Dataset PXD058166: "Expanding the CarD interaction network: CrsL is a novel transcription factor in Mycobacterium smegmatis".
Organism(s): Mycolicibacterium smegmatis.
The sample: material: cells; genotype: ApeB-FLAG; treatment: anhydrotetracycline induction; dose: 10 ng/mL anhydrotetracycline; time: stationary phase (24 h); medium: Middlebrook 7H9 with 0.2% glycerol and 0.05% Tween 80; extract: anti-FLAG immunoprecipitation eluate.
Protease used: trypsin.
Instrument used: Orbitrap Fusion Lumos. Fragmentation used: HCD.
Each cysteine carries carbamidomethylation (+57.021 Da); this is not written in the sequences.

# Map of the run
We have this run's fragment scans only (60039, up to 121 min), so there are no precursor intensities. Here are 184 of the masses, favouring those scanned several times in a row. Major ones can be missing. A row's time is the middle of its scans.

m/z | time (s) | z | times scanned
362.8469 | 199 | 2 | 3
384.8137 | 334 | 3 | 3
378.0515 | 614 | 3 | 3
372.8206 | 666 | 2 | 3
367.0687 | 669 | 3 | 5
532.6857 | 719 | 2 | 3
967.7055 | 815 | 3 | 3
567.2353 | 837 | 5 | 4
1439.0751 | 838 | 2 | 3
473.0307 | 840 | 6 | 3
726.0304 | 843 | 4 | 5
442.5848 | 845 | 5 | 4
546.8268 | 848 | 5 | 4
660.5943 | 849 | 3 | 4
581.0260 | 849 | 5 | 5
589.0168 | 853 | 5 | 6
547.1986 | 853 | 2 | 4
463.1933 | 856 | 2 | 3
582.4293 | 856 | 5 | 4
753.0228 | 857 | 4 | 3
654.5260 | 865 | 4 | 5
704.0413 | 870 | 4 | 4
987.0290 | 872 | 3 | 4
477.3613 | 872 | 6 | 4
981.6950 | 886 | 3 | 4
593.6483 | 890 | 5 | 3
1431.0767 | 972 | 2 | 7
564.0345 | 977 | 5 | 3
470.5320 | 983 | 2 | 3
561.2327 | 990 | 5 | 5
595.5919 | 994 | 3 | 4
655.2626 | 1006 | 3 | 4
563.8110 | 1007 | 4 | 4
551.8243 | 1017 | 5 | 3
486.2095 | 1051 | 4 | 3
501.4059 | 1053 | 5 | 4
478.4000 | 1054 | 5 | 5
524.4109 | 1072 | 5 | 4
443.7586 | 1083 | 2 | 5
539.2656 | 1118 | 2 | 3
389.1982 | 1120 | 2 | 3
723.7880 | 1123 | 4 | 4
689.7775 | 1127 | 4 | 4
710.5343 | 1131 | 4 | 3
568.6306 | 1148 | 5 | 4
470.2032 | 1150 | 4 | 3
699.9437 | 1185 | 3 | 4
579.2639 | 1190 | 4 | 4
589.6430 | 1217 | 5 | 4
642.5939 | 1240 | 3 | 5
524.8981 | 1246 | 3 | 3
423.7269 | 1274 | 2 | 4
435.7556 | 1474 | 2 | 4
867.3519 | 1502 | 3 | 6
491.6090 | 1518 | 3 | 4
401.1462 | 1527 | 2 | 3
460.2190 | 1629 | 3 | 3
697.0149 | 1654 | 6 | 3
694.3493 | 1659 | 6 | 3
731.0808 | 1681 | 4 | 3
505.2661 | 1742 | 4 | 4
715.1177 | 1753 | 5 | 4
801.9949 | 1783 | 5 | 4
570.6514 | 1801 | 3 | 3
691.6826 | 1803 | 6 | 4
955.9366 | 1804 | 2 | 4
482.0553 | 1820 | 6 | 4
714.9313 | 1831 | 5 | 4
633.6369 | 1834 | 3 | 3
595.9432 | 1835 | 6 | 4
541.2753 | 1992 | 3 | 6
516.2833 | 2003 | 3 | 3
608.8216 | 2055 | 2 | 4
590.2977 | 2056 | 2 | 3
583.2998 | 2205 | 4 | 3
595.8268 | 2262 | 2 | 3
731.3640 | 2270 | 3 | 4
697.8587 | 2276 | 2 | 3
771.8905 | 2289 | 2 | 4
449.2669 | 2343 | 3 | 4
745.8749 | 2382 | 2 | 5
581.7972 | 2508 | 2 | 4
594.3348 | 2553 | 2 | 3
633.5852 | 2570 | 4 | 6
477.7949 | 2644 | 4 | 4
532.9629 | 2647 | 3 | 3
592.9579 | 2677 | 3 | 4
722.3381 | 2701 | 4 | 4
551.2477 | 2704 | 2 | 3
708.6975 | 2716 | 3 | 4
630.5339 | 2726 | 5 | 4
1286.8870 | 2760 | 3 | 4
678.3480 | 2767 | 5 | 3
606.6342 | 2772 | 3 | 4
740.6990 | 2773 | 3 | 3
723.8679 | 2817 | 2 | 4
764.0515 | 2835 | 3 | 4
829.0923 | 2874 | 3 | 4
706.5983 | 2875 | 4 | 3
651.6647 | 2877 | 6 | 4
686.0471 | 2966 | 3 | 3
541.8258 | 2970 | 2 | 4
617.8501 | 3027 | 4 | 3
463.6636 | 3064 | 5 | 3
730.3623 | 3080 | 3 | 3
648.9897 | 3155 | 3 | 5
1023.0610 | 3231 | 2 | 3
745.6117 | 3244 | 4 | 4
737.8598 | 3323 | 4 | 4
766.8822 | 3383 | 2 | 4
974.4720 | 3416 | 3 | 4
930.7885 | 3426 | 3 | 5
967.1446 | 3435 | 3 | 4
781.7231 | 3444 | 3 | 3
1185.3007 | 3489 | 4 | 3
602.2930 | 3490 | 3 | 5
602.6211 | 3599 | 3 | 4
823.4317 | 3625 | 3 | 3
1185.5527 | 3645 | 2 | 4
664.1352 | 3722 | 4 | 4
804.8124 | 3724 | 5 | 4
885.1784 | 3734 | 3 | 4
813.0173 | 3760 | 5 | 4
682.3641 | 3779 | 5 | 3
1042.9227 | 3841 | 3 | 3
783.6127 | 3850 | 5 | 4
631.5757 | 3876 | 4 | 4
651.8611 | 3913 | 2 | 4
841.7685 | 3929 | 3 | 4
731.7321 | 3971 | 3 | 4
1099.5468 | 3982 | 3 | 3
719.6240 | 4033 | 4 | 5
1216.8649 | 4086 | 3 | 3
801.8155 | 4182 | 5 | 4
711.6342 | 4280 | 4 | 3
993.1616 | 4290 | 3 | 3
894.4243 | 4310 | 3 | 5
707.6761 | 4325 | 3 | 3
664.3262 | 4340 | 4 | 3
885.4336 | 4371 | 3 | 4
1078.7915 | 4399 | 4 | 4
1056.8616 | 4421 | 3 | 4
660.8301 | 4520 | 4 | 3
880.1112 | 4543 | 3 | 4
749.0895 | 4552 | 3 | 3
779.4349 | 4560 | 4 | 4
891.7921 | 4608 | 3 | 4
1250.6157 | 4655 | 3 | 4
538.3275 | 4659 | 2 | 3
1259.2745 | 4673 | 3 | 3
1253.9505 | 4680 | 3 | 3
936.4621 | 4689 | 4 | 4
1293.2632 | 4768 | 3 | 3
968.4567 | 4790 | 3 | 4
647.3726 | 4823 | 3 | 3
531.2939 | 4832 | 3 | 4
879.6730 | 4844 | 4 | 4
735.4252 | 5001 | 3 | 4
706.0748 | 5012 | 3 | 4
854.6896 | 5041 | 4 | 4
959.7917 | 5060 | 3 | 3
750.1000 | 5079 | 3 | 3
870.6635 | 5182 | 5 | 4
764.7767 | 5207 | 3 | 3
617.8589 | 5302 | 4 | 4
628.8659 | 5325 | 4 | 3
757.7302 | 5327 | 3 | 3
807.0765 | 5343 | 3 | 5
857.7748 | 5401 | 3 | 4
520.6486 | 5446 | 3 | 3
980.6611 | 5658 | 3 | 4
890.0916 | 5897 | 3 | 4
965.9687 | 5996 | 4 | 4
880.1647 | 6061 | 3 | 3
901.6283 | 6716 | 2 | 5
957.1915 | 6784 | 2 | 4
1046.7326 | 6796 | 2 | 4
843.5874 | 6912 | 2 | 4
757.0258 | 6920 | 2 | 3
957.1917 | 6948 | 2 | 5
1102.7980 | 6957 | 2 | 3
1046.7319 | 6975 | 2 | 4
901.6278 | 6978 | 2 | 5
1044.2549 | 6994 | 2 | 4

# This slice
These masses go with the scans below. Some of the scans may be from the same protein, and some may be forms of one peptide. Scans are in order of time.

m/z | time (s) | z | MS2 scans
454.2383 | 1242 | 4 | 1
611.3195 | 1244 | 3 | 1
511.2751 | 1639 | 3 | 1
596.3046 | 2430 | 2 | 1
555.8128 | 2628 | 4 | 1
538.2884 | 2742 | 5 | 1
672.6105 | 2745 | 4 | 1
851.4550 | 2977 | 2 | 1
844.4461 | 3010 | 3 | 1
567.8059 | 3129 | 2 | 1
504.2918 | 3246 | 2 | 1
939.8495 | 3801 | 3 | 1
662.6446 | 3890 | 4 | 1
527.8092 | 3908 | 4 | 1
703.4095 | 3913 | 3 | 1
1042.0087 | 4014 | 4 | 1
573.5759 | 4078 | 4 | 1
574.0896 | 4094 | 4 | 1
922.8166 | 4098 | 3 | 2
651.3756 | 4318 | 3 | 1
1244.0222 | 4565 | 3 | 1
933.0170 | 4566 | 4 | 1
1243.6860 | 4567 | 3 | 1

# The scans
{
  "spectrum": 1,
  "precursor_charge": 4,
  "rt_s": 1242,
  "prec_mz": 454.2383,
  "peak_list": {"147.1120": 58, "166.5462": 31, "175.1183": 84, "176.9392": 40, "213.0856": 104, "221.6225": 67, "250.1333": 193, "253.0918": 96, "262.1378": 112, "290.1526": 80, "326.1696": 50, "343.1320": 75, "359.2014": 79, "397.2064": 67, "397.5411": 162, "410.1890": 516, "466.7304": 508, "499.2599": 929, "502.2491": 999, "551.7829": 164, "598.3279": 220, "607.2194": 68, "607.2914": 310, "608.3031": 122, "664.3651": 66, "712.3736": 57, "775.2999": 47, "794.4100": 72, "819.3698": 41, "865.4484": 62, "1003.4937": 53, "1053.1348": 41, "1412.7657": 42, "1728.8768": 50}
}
What each peak is: 175.1183 is y1, 213.0856 is int(PD), 221.6225 is y4++, 250.1333 is y5++, 326.1696 is int(PDI), 359.2014 is y3, 397.2064 is int(PDIA), 410.1890 is b7++, 466.7304 is b8++, 499.2599 is y5, 502.2491 is b9++, 551.7829 is b10++, 598.3279 is y6, 607.2914 is b5, 712.3736 is y7, 794.4100 is y8-NH3, 819.3698 is b7, 865.4484 is y9-NH3, 1003.4937 is b9
Rank 1: ERPSHPDIAVNVGT(-h2o)PSR
Confidence in the match: strong

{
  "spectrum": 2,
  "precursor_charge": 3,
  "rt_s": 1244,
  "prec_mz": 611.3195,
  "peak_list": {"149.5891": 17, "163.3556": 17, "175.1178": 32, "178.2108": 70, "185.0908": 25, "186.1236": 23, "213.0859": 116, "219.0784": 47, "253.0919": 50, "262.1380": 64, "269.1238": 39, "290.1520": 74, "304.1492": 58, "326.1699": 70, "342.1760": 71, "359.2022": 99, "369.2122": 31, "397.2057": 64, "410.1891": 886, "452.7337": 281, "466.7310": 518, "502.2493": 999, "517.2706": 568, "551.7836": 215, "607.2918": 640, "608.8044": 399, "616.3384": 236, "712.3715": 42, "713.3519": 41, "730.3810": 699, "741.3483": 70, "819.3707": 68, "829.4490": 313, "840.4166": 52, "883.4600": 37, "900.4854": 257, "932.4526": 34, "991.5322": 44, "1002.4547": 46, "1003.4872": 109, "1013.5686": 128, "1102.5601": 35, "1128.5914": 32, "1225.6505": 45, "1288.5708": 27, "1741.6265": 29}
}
Compared with scan 1, this peptide measures about 18.01 Da heavier. The peaks in common include scan 1's b7, b7++, b8++, b9, b9++, b10++, y1 and y3. Shifted by that mass: that scan's y5 to 517.2706, y6 to 616.3384, y7 to 730.3810.
What each peak is: 175.1178 is y1, 185.0908 is int(PS), 213.0859 is int(PD), 269.1238 is b2-NH3, 304.1492 is b5++, 326.1699 is int(PDI), 342.1760 is y3-NH3, 359.2022 is y3, 397.2057 is int(PDIA), 410.1891 is b7++, 466.7310 is b8++, 502.2493 is b9++, 517.2706 is y5, 551.7836 is b10++, 607.2918 is b5, 608.8044 is b11++, 616.3384 is y6, 712.3715 is y7-H2O, 713.3519 is y7-NH3, 730.3810 is y7, 819.3707 is b7, 829.4490 is y8, 883.4600 is y9-NH3, 900.4854 is y9, 932.4526 is b8, 1003.4872 is b9, 1013.5686 is y10, 1102.5601 is b10, 1128.5914 is y11, 1225.6505 is y12
Rank 1: ERPSHPDIAVNVGTPSR
Confidence in the match: very strong

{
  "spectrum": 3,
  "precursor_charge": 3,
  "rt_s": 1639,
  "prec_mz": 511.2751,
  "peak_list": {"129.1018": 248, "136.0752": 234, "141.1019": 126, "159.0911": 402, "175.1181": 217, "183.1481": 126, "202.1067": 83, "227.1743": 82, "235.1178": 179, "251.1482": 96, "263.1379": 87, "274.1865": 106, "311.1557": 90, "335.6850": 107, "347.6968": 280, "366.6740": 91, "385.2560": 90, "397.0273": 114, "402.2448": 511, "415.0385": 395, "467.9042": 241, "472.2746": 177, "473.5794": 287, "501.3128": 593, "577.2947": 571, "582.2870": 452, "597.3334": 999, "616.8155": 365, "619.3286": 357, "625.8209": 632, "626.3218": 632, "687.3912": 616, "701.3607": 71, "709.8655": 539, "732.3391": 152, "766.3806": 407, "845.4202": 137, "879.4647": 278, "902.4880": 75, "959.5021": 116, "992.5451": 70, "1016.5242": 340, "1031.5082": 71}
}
What each peak is: 159.0911 is W immonium, 175.1181 is y1, 183.1481 is a2, 235.1178 is int(PH), 274.1865 is y2, 335.6850 is y5-NH3++, 402.2448 is y3, 473.5794 is y13+++, 501.3128 is y4, 577.2947 is y10++, 616.8155 is y11-H2O++, 625.8209 is y11++, 626.3218 is y11++ iso1, 687.3912 is y5, 709.8655 is y13++, 845.4202 is b9, 902.4880 is y7, 959.5021 is y8, 1016.5242 is y9, 1031.5082 is b10
Rank 1: LPAPHGGSQWVQVR
Confidence in the match: very strong

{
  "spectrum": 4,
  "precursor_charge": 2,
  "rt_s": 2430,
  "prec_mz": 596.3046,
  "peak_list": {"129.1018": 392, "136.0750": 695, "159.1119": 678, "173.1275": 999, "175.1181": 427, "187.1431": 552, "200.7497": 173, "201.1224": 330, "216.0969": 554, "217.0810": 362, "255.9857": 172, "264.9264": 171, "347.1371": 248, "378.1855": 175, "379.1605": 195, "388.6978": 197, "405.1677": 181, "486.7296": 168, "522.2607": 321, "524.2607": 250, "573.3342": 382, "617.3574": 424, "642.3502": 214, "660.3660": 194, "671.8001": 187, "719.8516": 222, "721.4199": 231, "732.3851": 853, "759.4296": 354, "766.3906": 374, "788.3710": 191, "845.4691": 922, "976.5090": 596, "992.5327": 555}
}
What each peak is: 175.1181 is y1, 216.0969 is b2, 347.1371 is b3, 617.3574 is y5, 732.3851 is y6, 845.4691 is y7, 976.5090 is y8
Rank 1: NTMLDSELIR
Confidence in the match: very strong

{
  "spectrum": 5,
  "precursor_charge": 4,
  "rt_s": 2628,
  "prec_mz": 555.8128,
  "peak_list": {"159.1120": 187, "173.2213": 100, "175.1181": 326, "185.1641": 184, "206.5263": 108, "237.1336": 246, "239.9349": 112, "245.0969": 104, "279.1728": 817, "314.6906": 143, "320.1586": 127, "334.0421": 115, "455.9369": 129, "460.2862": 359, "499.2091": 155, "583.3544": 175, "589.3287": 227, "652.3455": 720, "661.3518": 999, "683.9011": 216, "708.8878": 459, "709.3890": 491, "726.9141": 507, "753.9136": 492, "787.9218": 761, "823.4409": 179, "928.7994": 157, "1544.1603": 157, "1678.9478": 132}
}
What each peak is: 175.1181 is y1, 279.1728 is y5++, 314.6906 is y6++, 460.2862 is y4, 589.3287 is b10++, 652.3455 is b12-H2O++, 661.3518 is b12++, 708.8878 is b13-H2O++, 709.3890 is b13-H2O++ iso1, 787.9218 is b15-H2O++, 823.4409 is b16-H2O++
Rank 1: FGQLHRPDLIGSLASAPSVVR
Confidence in the match: strong

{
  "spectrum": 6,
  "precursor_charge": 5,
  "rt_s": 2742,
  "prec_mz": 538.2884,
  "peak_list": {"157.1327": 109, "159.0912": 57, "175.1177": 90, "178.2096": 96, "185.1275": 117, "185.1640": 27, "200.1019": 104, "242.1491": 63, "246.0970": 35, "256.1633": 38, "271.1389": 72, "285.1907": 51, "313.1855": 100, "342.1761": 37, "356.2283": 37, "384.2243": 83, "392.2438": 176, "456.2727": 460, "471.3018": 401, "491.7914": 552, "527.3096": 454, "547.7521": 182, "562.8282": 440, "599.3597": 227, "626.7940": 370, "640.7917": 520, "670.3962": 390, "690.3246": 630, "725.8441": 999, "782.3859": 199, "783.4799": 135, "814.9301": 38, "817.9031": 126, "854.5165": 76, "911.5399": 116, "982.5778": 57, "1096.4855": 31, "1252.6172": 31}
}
What each peak is: 157.1327 is a2, 159.0912 is W immonium, 175.1177 is y1, 185.1275 is b2, 200.1019 is int(AQ), 242.1491 is int(GAL), 256.1633 is int(ALA), 271.1389 is int(AAAG), 313.1855 is int(LAQ), 384.2243 is int(ALAQ), 392.2438 is y7++, 456.2727 is y9++, 471.3018 is y4, 491.7914 is y10++, 527.3096 is y11++, 547.7521 is b11++, 562.8282 is y12++, 599.3597 is y5, 640.7917 is b12++, 670.3962 is y6, 690.3246 is b13++, 725.8441 is b14++, 782.3859 is b15++, 783.4799 is y7, 817.9031 is b16++, 854.5165 is y8, 911.5399 is y9, 982.5778 is y10
Rank 1: ALSHFGEHSAGWVALAAAGALAQPAKR
Confidence in the match: very strong

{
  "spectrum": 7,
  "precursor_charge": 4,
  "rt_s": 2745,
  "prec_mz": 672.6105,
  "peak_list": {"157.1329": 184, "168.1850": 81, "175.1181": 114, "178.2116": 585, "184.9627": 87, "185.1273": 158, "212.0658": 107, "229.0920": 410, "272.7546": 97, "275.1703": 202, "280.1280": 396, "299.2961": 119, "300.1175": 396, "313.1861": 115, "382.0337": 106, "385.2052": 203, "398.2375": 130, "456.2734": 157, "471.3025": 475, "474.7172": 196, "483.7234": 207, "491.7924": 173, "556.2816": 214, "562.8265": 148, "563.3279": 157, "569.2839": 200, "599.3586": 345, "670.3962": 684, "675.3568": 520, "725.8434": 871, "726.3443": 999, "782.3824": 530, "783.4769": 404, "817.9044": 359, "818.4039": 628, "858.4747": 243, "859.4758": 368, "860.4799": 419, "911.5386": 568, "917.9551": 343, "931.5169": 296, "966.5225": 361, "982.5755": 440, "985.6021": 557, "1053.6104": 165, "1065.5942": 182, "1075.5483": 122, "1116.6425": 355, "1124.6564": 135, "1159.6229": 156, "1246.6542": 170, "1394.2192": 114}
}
The same neutral mass as scan 6, in a different charge state and at about the same time. The peaks in common include that scan's y5, y6, y7, y9, y9++, y10, y10++ and y12++.
What each peak is: 157.1329 is a2, 175.1181 is y1, 185.1273 is b2, 313.1861 is int(LAQ), 456.2734 is y9++, 471.3025 is y4, 474.7172 is b9-H2O++, 483.7234 is b9++, 491.7924 is y10++, 556.2816 is b5, 562.8265 is y12++, 563.3279 is y12++ iso1, 569.2839 is b17+++, 599.3586 is y5, 670.3962 is y6, 725.8434 is b14++, 726.3443 is b14++ iso1, 782.3824 is b15++, 783.4769 is y7, 817.9044 is b16++, 818.4039 is b16++ iso1, 911.5386 is y9, 982.5755 is y10, 1053.6104 is y11, 1124.6564 is y12
Rank 1: ALSHFGEHSAGWVALAAAGALAQPAKR
Confidence in the match: very strong

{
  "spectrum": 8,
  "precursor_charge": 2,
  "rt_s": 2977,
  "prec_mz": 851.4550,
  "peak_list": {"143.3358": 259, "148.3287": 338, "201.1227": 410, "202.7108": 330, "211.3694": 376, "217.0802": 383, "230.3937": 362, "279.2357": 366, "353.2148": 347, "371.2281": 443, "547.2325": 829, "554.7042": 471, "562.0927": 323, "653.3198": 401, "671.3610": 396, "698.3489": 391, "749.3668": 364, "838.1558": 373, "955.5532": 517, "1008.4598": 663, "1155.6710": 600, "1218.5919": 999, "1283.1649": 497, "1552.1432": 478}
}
What each peak is: 201.1227 is b2, 353.2148 is b4-H2O, 371.2281 is b4, 547.2325 is y6, 955.5532 is b9, 1155.6710 is b11, 1218.5919 is y12
Rank 1: SLIGISIDRVTPAGESS
Confidence in the match: strong

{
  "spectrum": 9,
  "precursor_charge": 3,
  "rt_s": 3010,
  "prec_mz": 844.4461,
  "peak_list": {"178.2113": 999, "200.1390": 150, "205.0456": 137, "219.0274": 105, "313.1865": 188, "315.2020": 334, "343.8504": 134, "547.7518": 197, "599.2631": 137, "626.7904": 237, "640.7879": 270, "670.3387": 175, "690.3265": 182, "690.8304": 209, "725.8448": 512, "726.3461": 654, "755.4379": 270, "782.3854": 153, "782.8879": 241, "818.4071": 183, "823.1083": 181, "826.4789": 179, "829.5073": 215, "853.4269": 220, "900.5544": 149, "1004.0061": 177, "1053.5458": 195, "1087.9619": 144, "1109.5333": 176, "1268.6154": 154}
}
Against scan 6, this peptide measures about 156.09 Da lighter. Recurring here: that scan's b11++, b12++, b13++, b14++ and b15++. Moved by the same mass: scan 6's y9 to 755.4379 (y8 here), y10 to 826.4789 (y9 here).
What each peak is: 200.1390 is y2-H2O, 313.1865 is int(LAQ), 315.2020 is y3, 547.7518 is b11++, 640.7879 is b12++, 690.3265 is b13++, 690.8304 is b13++ iso1, 725.8448 is b14++, 726.3461 is b14++ iso1, 755.4379 is y8, 782.3854 is b15++, 782.8879 is b15++ iso1, 826.4789 is y9, 853.4269 is b17++, 1053.5458 is y22-NH3++
Rank 1: ALSHFGEHSAGWVALAAAGALAQPAK
Confidence in the match: strong

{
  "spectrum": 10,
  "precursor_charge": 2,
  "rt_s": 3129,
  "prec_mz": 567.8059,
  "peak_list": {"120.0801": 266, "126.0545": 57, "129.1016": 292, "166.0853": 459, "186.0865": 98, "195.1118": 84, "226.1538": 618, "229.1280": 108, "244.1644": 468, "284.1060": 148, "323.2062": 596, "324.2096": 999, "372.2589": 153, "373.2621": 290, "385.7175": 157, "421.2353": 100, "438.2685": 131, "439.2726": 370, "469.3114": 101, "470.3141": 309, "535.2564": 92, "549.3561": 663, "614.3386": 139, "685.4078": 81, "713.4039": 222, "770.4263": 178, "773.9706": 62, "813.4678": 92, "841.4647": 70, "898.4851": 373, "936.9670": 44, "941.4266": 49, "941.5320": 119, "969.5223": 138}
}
What each peak is: 120.0801 is F immonium, 166.0853 is y1, 186.0865 is int(GAG), 385.7175 is b7++, 421.2353 is b8++, 614.3386 is b5, 685.4078 is a6, 713.4039 is b6, 770.4263 is b7, 813.4678 is a8, 841.4647 is b8, 898.4851 is b9, 941.5320 is a10, 969.5223 is b10
Rank 1: RSWLAVGAGAF
Confidence in the match: very strong

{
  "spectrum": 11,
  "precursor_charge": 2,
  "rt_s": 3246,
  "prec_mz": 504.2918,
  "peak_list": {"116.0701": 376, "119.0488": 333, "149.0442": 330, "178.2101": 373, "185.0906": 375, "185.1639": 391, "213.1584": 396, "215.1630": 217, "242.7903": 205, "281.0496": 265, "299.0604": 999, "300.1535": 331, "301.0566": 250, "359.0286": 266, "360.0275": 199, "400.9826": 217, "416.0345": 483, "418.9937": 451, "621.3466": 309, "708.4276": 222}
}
What each peak is: 116.0701 is y1, 185.0906 is y2-H2O, 185.1639 is a2, 213.1584 is b2, 300.1535 is y3, 708.4276 is b7
Rank 1: LVAVDPLPSP
Confidence in the match: weak

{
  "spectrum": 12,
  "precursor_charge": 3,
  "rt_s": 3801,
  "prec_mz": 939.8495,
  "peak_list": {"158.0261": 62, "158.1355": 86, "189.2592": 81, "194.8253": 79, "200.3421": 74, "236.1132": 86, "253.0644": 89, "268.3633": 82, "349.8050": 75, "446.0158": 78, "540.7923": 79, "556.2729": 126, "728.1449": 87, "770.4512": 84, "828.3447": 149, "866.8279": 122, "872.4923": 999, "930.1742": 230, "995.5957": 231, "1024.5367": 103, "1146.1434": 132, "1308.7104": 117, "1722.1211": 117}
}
What each peak is: 556.2729 is b11++, 770.4512 is y8, 828.3447 is b8, 872.4923 is y27+++, 995.5957 is y21++, 1024.5367 is b21++, 1146.1434 is y24++
Rank 1: SDAPRGEDAVLVAVQAALAGRPGVLTGAR
Confidence in the match: weak

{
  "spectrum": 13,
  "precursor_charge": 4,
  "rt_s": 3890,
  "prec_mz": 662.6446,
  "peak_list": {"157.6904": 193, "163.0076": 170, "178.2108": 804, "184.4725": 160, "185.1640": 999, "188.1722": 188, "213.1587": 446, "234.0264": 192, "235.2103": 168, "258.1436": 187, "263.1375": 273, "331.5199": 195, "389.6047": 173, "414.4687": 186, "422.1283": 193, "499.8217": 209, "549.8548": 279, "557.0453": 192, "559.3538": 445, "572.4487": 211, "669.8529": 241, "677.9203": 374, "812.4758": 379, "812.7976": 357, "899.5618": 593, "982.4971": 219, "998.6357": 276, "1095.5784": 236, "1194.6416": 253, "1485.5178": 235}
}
What each peak is: 185.1640 is a2, 213.1587 is b2, 258.1436 is int(VTG), 499.8217 is y11++, 559.3538 is y6, 677.9203 is y15++, 812.4758 is y25+++, 899.5618 is y10, 998.6357 is y11, 1095.5784 is b10, 1194.6416 is b11
Rank 1: LVLGVHYPTDVVTGVVVGALVGKAVGK
Confidence in the match: strong

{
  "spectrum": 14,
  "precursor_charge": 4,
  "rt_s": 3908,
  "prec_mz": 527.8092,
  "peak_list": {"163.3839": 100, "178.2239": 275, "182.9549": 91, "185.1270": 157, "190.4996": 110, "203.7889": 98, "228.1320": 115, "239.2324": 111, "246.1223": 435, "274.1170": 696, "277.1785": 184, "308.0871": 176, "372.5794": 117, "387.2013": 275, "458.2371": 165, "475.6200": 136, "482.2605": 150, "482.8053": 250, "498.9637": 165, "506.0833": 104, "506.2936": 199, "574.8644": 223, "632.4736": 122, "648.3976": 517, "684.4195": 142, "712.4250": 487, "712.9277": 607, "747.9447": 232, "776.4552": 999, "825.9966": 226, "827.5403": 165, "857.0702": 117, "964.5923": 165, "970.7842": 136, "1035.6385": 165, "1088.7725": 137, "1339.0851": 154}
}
What each peak is: 185.1270 is int(LA), 228.1320 is int(AVG), 246.1223 is a2, 274.1170 is b2, 387.2013 is b3, 458.2371 is b4, 482.8053 is y9++, 498.9637 is y15+++, 574.8644 is y11++, 648.3976 is y12++, 712.4250 is y14++, 712.9277 is y14++ iso1, 747.9447 is y15++, 776.4552 is y16++, 825.9966 is y17++, 827.5403 is y8, 964.5923 is y9, 1035.6385 is y10
Rank 1: SWLAVGAGAFLAHAAAVVIKR
Confidence in the match: very strong

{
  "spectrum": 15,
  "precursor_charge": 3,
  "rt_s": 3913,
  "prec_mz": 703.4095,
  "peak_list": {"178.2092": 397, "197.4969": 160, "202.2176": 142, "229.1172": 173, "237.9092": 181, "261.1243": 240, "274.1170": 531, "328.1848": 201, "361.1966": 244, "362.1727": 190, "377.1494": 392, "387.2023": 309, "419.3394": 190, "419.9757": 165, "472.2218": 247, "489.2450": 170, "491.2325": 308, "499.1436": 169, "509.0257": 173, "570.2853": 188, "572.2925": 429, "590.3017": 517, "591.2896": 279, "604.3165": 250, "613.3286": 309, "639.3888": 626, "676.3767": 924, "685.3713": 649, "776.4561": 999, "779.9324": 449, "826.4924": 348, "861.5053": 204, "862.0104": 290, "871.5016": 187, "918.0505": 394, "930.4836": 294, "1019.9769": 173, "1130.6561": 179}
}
Same neutral mass as scan 14, at another charge and at about the same time. Shared peaks include that scan's b2, b3 and y16++.
What each peak is: 274.1170 is b2, 387.2023 is b3, 685.3713 is b7, 776.4561 is y16++, 861.5053 is y18++, 862.0104 is y18++ iso1, 918.0505 is y19++
Rank 1: SWLAVGAGAFLAHAAAVVIKR
Confidence in the match: weak

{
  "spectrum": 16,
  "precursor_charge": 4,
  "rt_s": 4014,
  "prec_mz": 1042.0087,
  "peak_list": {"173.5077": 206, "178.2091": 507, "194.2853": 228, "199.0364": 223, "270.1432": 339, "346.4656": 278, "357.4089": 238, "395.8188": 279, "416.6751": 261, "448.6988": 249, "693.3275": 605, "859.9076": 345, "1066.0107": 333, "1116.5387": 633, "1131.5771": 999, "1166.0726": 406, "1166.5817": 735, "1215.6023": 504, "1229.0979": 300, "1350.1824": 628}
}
What each peak is: 270.1432 is int(APT), 693.3275 is y5, 1066.0107 is y18++, 1116.5387 is y19++, 1131.5771 is y9, 1166.0726 is y20++, 1166.5817 is y20++ iso1, 1215.6023 is y21++, 1350.1824 is y24++
Rank 1: FAMSNPALGTEEFAPTAVVTLETARGEQDPELVFENQR
Confidence in the match: weak

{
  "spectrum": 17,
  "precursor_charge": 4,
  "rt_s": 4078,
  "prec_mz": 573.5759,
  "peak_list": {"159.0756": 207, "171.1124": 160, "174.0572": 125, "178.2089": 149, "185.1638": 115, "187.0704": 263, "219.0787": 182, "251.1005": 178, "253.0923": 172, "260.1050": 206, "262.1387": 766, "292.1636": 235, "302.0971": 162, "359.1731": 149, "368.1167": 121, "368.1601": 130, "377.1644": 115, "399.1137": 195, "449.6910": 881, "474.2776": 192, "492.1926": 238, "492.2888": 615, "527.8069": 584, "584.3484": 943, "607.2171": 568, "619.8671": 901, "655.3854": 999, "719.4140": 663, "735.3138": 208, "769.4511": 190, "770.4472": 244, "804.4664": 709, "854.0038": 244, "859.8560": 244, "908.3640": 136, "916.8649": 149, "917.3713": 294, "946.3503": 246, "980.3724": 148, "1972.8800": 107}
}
What each peak is: 159.0756 is a2, 171.1124 is int(AV), 187.0704 is b2, 302.0971 is b3, 492.2888 is y10++, 527.8069 is y11++, 584.3484 is y12++, 619.8671 is y13++, 655.3854 is y14++, 719.4140 is y15++, 770.4472 is y8, 804.4664 is y17++, 854.0038 is y18++
Rank 1: GEDAVLVAVQAALAGRPGVLTGAR
Confidence in the match: strong

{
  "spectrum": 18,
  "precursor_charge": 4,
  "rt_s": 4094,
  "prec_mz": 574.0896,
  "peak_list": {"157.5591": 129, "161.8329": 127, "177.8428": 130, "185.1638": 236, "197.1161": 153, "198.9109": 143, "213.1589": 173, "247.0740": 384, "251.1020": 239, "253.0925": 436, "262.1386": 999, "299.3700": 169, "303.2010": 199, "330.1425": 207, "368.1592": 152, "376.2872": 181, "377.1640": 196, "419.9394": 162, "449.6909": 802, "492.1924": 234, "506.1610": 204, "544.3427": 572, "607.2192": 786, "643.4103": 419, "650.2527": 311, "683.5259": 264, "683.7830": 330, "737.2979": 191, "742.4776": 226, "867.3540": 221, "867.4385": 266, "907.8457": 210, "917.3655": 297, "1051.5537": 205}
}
What each peak is: 185.1638 is a2, 213.1589 is b2, 303.2010 is y3, 544.3427 is y6, 643.4103 is y7, 742.4776 is y8
Rank 1: LVLGVHYPTDVVTGVVVGALVGK selected as M+1
Confidence in the match: weak

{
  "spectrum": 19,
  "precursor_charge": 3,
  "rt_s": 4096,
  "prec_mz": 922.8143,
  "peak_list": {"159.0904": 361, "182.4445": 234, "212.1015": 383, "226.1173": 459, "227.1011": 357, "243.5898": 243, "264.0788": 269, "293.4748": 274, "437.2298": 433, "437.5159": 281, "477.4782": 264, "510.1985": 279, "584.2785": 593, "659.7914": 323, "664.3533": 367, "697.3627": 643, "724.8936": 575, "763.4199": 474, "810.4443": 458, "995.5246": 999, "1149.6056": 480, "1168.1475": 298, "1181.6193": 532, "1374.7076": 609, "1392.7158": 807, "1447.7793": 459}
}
What each peak is: 159.0904 is W immonium, 212.1015 is int(PN), 226.1173 is int(PQ), 437.2298 is b3, 584.2785 is y4, 664.3533 is b5, 697.3627 is y5, 763.4199 is b6, 810.4443 is y6, 995.5246 is y8, 1149.6056 is b10, 1181.6193 is y10, 1374.7076 is b12, 1392.7158 is y12
Rank 1: LHWVQVGLTDPQPNSVGQLLFFDR
Confidence in the match: strong

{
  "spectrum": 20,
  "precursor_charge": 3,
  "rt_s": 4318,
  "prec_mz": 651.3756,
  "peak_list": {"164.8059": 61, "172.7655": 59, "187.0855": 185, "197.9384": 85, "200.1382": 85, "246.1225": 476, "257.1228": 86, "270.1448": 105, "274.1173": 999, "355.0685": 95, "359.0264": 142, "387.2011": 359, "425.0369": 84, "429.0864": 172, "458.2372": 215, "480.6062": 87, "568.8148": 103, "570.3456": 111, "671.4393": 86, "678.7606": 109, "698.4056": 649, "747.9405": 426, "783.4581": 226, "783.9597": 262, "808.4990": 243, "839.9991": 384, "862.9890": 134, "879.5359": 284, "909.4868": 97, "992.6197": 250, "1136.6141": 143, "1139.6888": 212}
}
Relative to scan 14, this peptide measures about 156.10 Da lighter. Recurring here: that scan's b2, b3 and b4. Moved by the same mass, divided by the ion's charge: that scan's y8 to 671.4393 (y7 here), y9 to 808.4990 (y8 here), y10 to 879.5359 (y9 here), y12++ to 570.3456 (y11++ here), y16++ to 698.4056 (y15++ here).
What each peak is: 246.1225 is a2, 257.1228 is int(GAGA), 274.1173 is b2, 387.2011 is b3, 458.2372 is b4, 570.3456 is y11++, 671.4393 is y7, 698.4056 is y15++, 747.9405 is y16++, 783.4581 is y17++, 783.9597 is y17++ iso1, 808.4990 is y8, 839.9991 is y18++, 879.5359 is y9, 992.6197 is y10, 1139.6888 is y11
Rank 1: SWLAVGAGAFLAHAAAVVIK
Confidence in the match: strong

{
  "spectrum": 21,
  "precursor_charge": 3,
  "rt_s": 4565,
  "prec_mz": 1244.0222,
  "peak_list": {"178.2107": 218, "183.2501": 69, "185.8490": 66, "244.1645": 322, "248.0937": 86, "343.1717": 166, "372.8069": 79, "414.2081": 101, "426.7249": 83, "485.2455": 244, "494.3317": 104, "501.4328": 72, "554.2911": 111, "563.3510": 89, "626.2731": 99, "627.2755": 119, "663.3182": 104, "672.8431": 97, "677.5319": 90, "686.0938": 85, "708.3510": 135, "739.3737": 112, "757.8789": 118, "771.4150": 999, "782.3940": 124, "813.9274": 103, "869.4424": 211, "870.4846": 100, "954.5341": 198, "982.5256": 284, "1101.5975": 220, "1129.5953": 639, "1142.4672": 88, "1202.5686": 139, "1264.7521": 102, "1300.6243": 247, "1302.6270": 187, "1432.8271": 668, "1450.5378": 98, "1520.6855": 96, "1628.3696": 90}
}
What each peak is: 494.3317 is int(PALLV), 563.3510 is int(PAPALL), 663.3182 is b14-H2O++, 771.4150 is y7, 813.9274 is b17++, 870.4846 is y8, 1264.7521 is y12, 1432.8271 is y14
Rank 1: LSFPSAHATSTTAAAVLLAQTTGVPAPALLVPPMALSR selected as M+1
Confidence in the match: weak

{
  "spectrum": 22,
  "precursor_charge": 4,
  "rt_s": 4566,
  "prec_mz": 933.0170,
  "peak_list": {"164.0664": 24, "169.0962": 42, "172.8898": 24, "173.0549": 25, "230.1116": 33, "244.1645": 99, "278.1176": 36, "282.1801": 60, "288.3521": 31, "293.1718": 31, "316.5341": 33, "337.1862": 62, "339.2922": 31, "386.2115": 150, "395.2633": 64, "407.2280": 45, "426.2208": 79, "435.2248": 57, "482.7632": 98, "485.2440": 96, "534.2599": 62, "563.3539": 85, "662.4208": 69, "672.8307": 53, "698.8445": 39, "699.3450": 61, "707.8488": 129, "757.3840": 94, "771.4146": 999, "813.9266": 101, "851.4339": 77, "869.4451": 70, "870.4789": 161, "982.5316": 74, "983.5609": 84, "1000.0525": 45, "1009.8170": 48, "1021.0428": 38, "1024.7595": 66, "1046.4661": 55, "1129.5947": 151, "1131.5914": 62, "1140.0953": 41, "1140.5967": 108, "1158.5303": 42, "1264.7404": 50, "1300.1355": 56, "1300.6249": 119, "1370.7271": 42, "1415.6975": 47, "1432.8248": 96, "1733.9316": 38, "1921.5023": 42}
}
What each peak is: 169.0962 is int(PA), 230.1116 is int(QT), 282.1801 is int(PAL), 337.1862 is int(PAPA), 386.2115 is y7++, 395.2633 is int(PALL), 563.3539 is int(PAPALL), 698.8445 is b15-H2O++, 699.3450 is b15-H2O++ iso1, 707.8488 is b15++, 757.3840 is b16++, 771.4146 is y7, 813.9266 is b17++, 870.4789 is y8, 983.5609 is y9, 1140.0953 is b24-H2O++, 1140.5967 is b24-NH3++, 1264.7404 is y12, 1432.8248 is y14
Rank 1: LSFPSAHATSTTAAAVLLAQTTGVPAPALLVPPMALSR
Confidence in the match: weak

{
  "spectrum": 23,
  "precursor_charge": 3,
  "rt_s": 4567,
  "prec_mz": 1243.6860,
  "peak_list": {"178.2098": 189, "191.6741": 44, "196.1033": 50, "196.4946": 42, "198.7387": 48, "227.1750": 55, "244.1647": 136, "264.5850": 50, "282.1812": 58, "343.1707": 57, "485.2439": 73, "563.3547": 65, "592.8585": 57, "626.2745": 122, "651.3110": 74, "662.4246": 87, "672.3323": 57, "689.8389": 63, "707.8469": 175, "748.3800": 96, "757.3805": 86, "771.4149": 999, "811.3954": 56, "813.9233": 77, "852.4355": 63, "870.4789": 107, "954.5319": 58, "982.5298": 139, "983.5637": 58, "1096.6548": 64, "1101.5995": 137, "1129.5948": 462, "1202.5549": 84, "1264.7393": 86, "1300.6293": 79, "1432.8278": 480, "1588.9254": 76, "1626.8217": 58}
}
What each peak is: 227.1750 is int(LL), 282.1812 is int(PAL), 563.3547 is int(PAPALL), 672.3323 is b14++, 707.8469 is b15++, 748.3800 is b16-H2O++, 757.3805 is b16++, 771.4149 is y7, 813.9233 is b17++, 870.4789 is y8, 983.5637 is y9, 1096.6548 is y10, 1264.7393 is y12, 1432.8278 is y14, 1588.9254 is y16
Rank 1: LSFPSAHATSTTAAAVLLAQTTGVPAPALLVPPMALSR
Confidence in the match: strong

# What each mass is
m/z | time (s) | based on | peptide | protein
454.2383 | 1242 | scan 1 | ERPSHPDIAVNVGT(-h2o)PSR | MSMEG_6402
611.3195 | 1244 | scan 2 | ERPSHPDIAVNVGTPSR | MSMEG_6402
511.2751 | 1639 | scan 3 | LPAPHGGSQWVQVR | LppP protein (A0R0R0)
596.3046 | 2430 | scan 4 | NTMLDSELIR | Lipoprotein LpqN (I7FSH8)
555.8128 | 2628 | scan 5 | FGQLHRPDLIGSLASAPSVVR | Membrane protein-like protein (I7G9Y6)
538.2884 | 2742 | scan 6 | ALSHFGEHSAGWVALAAAGALAQPAKR | MSMEG_6402
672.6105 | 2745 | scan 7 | ALSHFGEHSAGWVALAAAGALAQPAKR | MSMEG_6402
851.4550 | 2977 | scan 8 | SLIGISIDRVTPAGESS | Membrane protein-like protein (I7G9Y6)
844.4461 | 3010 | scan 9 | ALSHFGEHSAGWVALAAAGALAQPAK | MSMEG_6402
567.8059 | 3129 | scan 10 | RSWLAVGAGAF | MSMEG_6402
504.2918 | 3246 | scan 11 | LVAVDPLPSP (uncertain) | LppP protein (A0R0R0), if the peptide is right
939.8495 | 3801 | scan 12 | SDAPRGEDAVLVAVQAALAGRPGVLTGAR (uncertain) | MSMEG_6402, if the peptide is right
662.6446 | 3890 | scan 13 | LVLGVHYPTDVVTGVVVGALVGKAVGK | MSMEG_6402
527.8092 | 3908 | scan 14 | SWLAVGAGAFLAHAAAVVIKR | MSMEG_6402
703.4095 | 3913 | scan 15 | SWLAVGAGAFLAHAAAVVIKR (uncertain) | MSMEG_6402, if the peptide is right
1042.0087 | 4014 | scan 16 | FAMSNPALGTEEFAPTAVVTLETARGEQDPELVFENQR (uncertain) | Lipoprotein LpqN (I7FSH8), if the peptide is right
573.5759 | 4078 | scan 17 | GEDAVLVAVQAALAGRPGVLTGAR | MSMEG_6402
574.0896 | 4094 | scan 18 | LVLGVHYPTDVVTGVVVGALVGK selected as M+1 (uncertain) | MSMEG_6402, if the peptide is right
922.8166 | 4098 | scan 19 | LHWVQVGLTDPQPNSVGQLLFFDR | LppP protein (A0R0R0)
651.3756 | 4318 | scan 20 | SWLAVGAGAFLAHAAAVVIK | MSMEG_6402
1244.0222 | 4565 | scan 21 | LSFPSAHATSTTAAAVLLAQTTGVPAPALLVPPMALSR selected as M+1 (uncertain) | MSMEG_6402, if the peptide is right
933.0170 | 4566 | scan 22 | LSFPSAHATSTTAAAVLLAQTTGVPAPALLVPPMALSR (uncertain) | MSMEG_6402, if the peptide is right
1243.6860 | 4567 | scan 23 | LSFPSAHATSTTAAAVLLAQTTGVPAPALLVPPMALSR | MSMEG_6402

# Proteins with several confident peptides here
- Scans 1, 2, 6, 7, 9, 10, 13, 14, 17, 20 and 23: 9 peptides of Decaprenylphosphoryl-5-phosphoribose phosphatase (MSMEG_6402, A0R627). These scans cover residues 7-79 and 84-165 of its 180 residues. Scans 12, 15, 18, 21 and 22 may belong here too.
- Scans 3 and 19: 2 peptides of LppP protein (MSMEG_4475, A0R0R0). These scans cover residues 48-61 and 70-93 of its 159 residues. Scan 11 may belong here too.
- Scans 5 and 8: 2 peptides of Membrane protein-like protein (MSMEI_3488, I7G9Y6). These scans cover residues 328-348 and 668-684 of its 684 residues.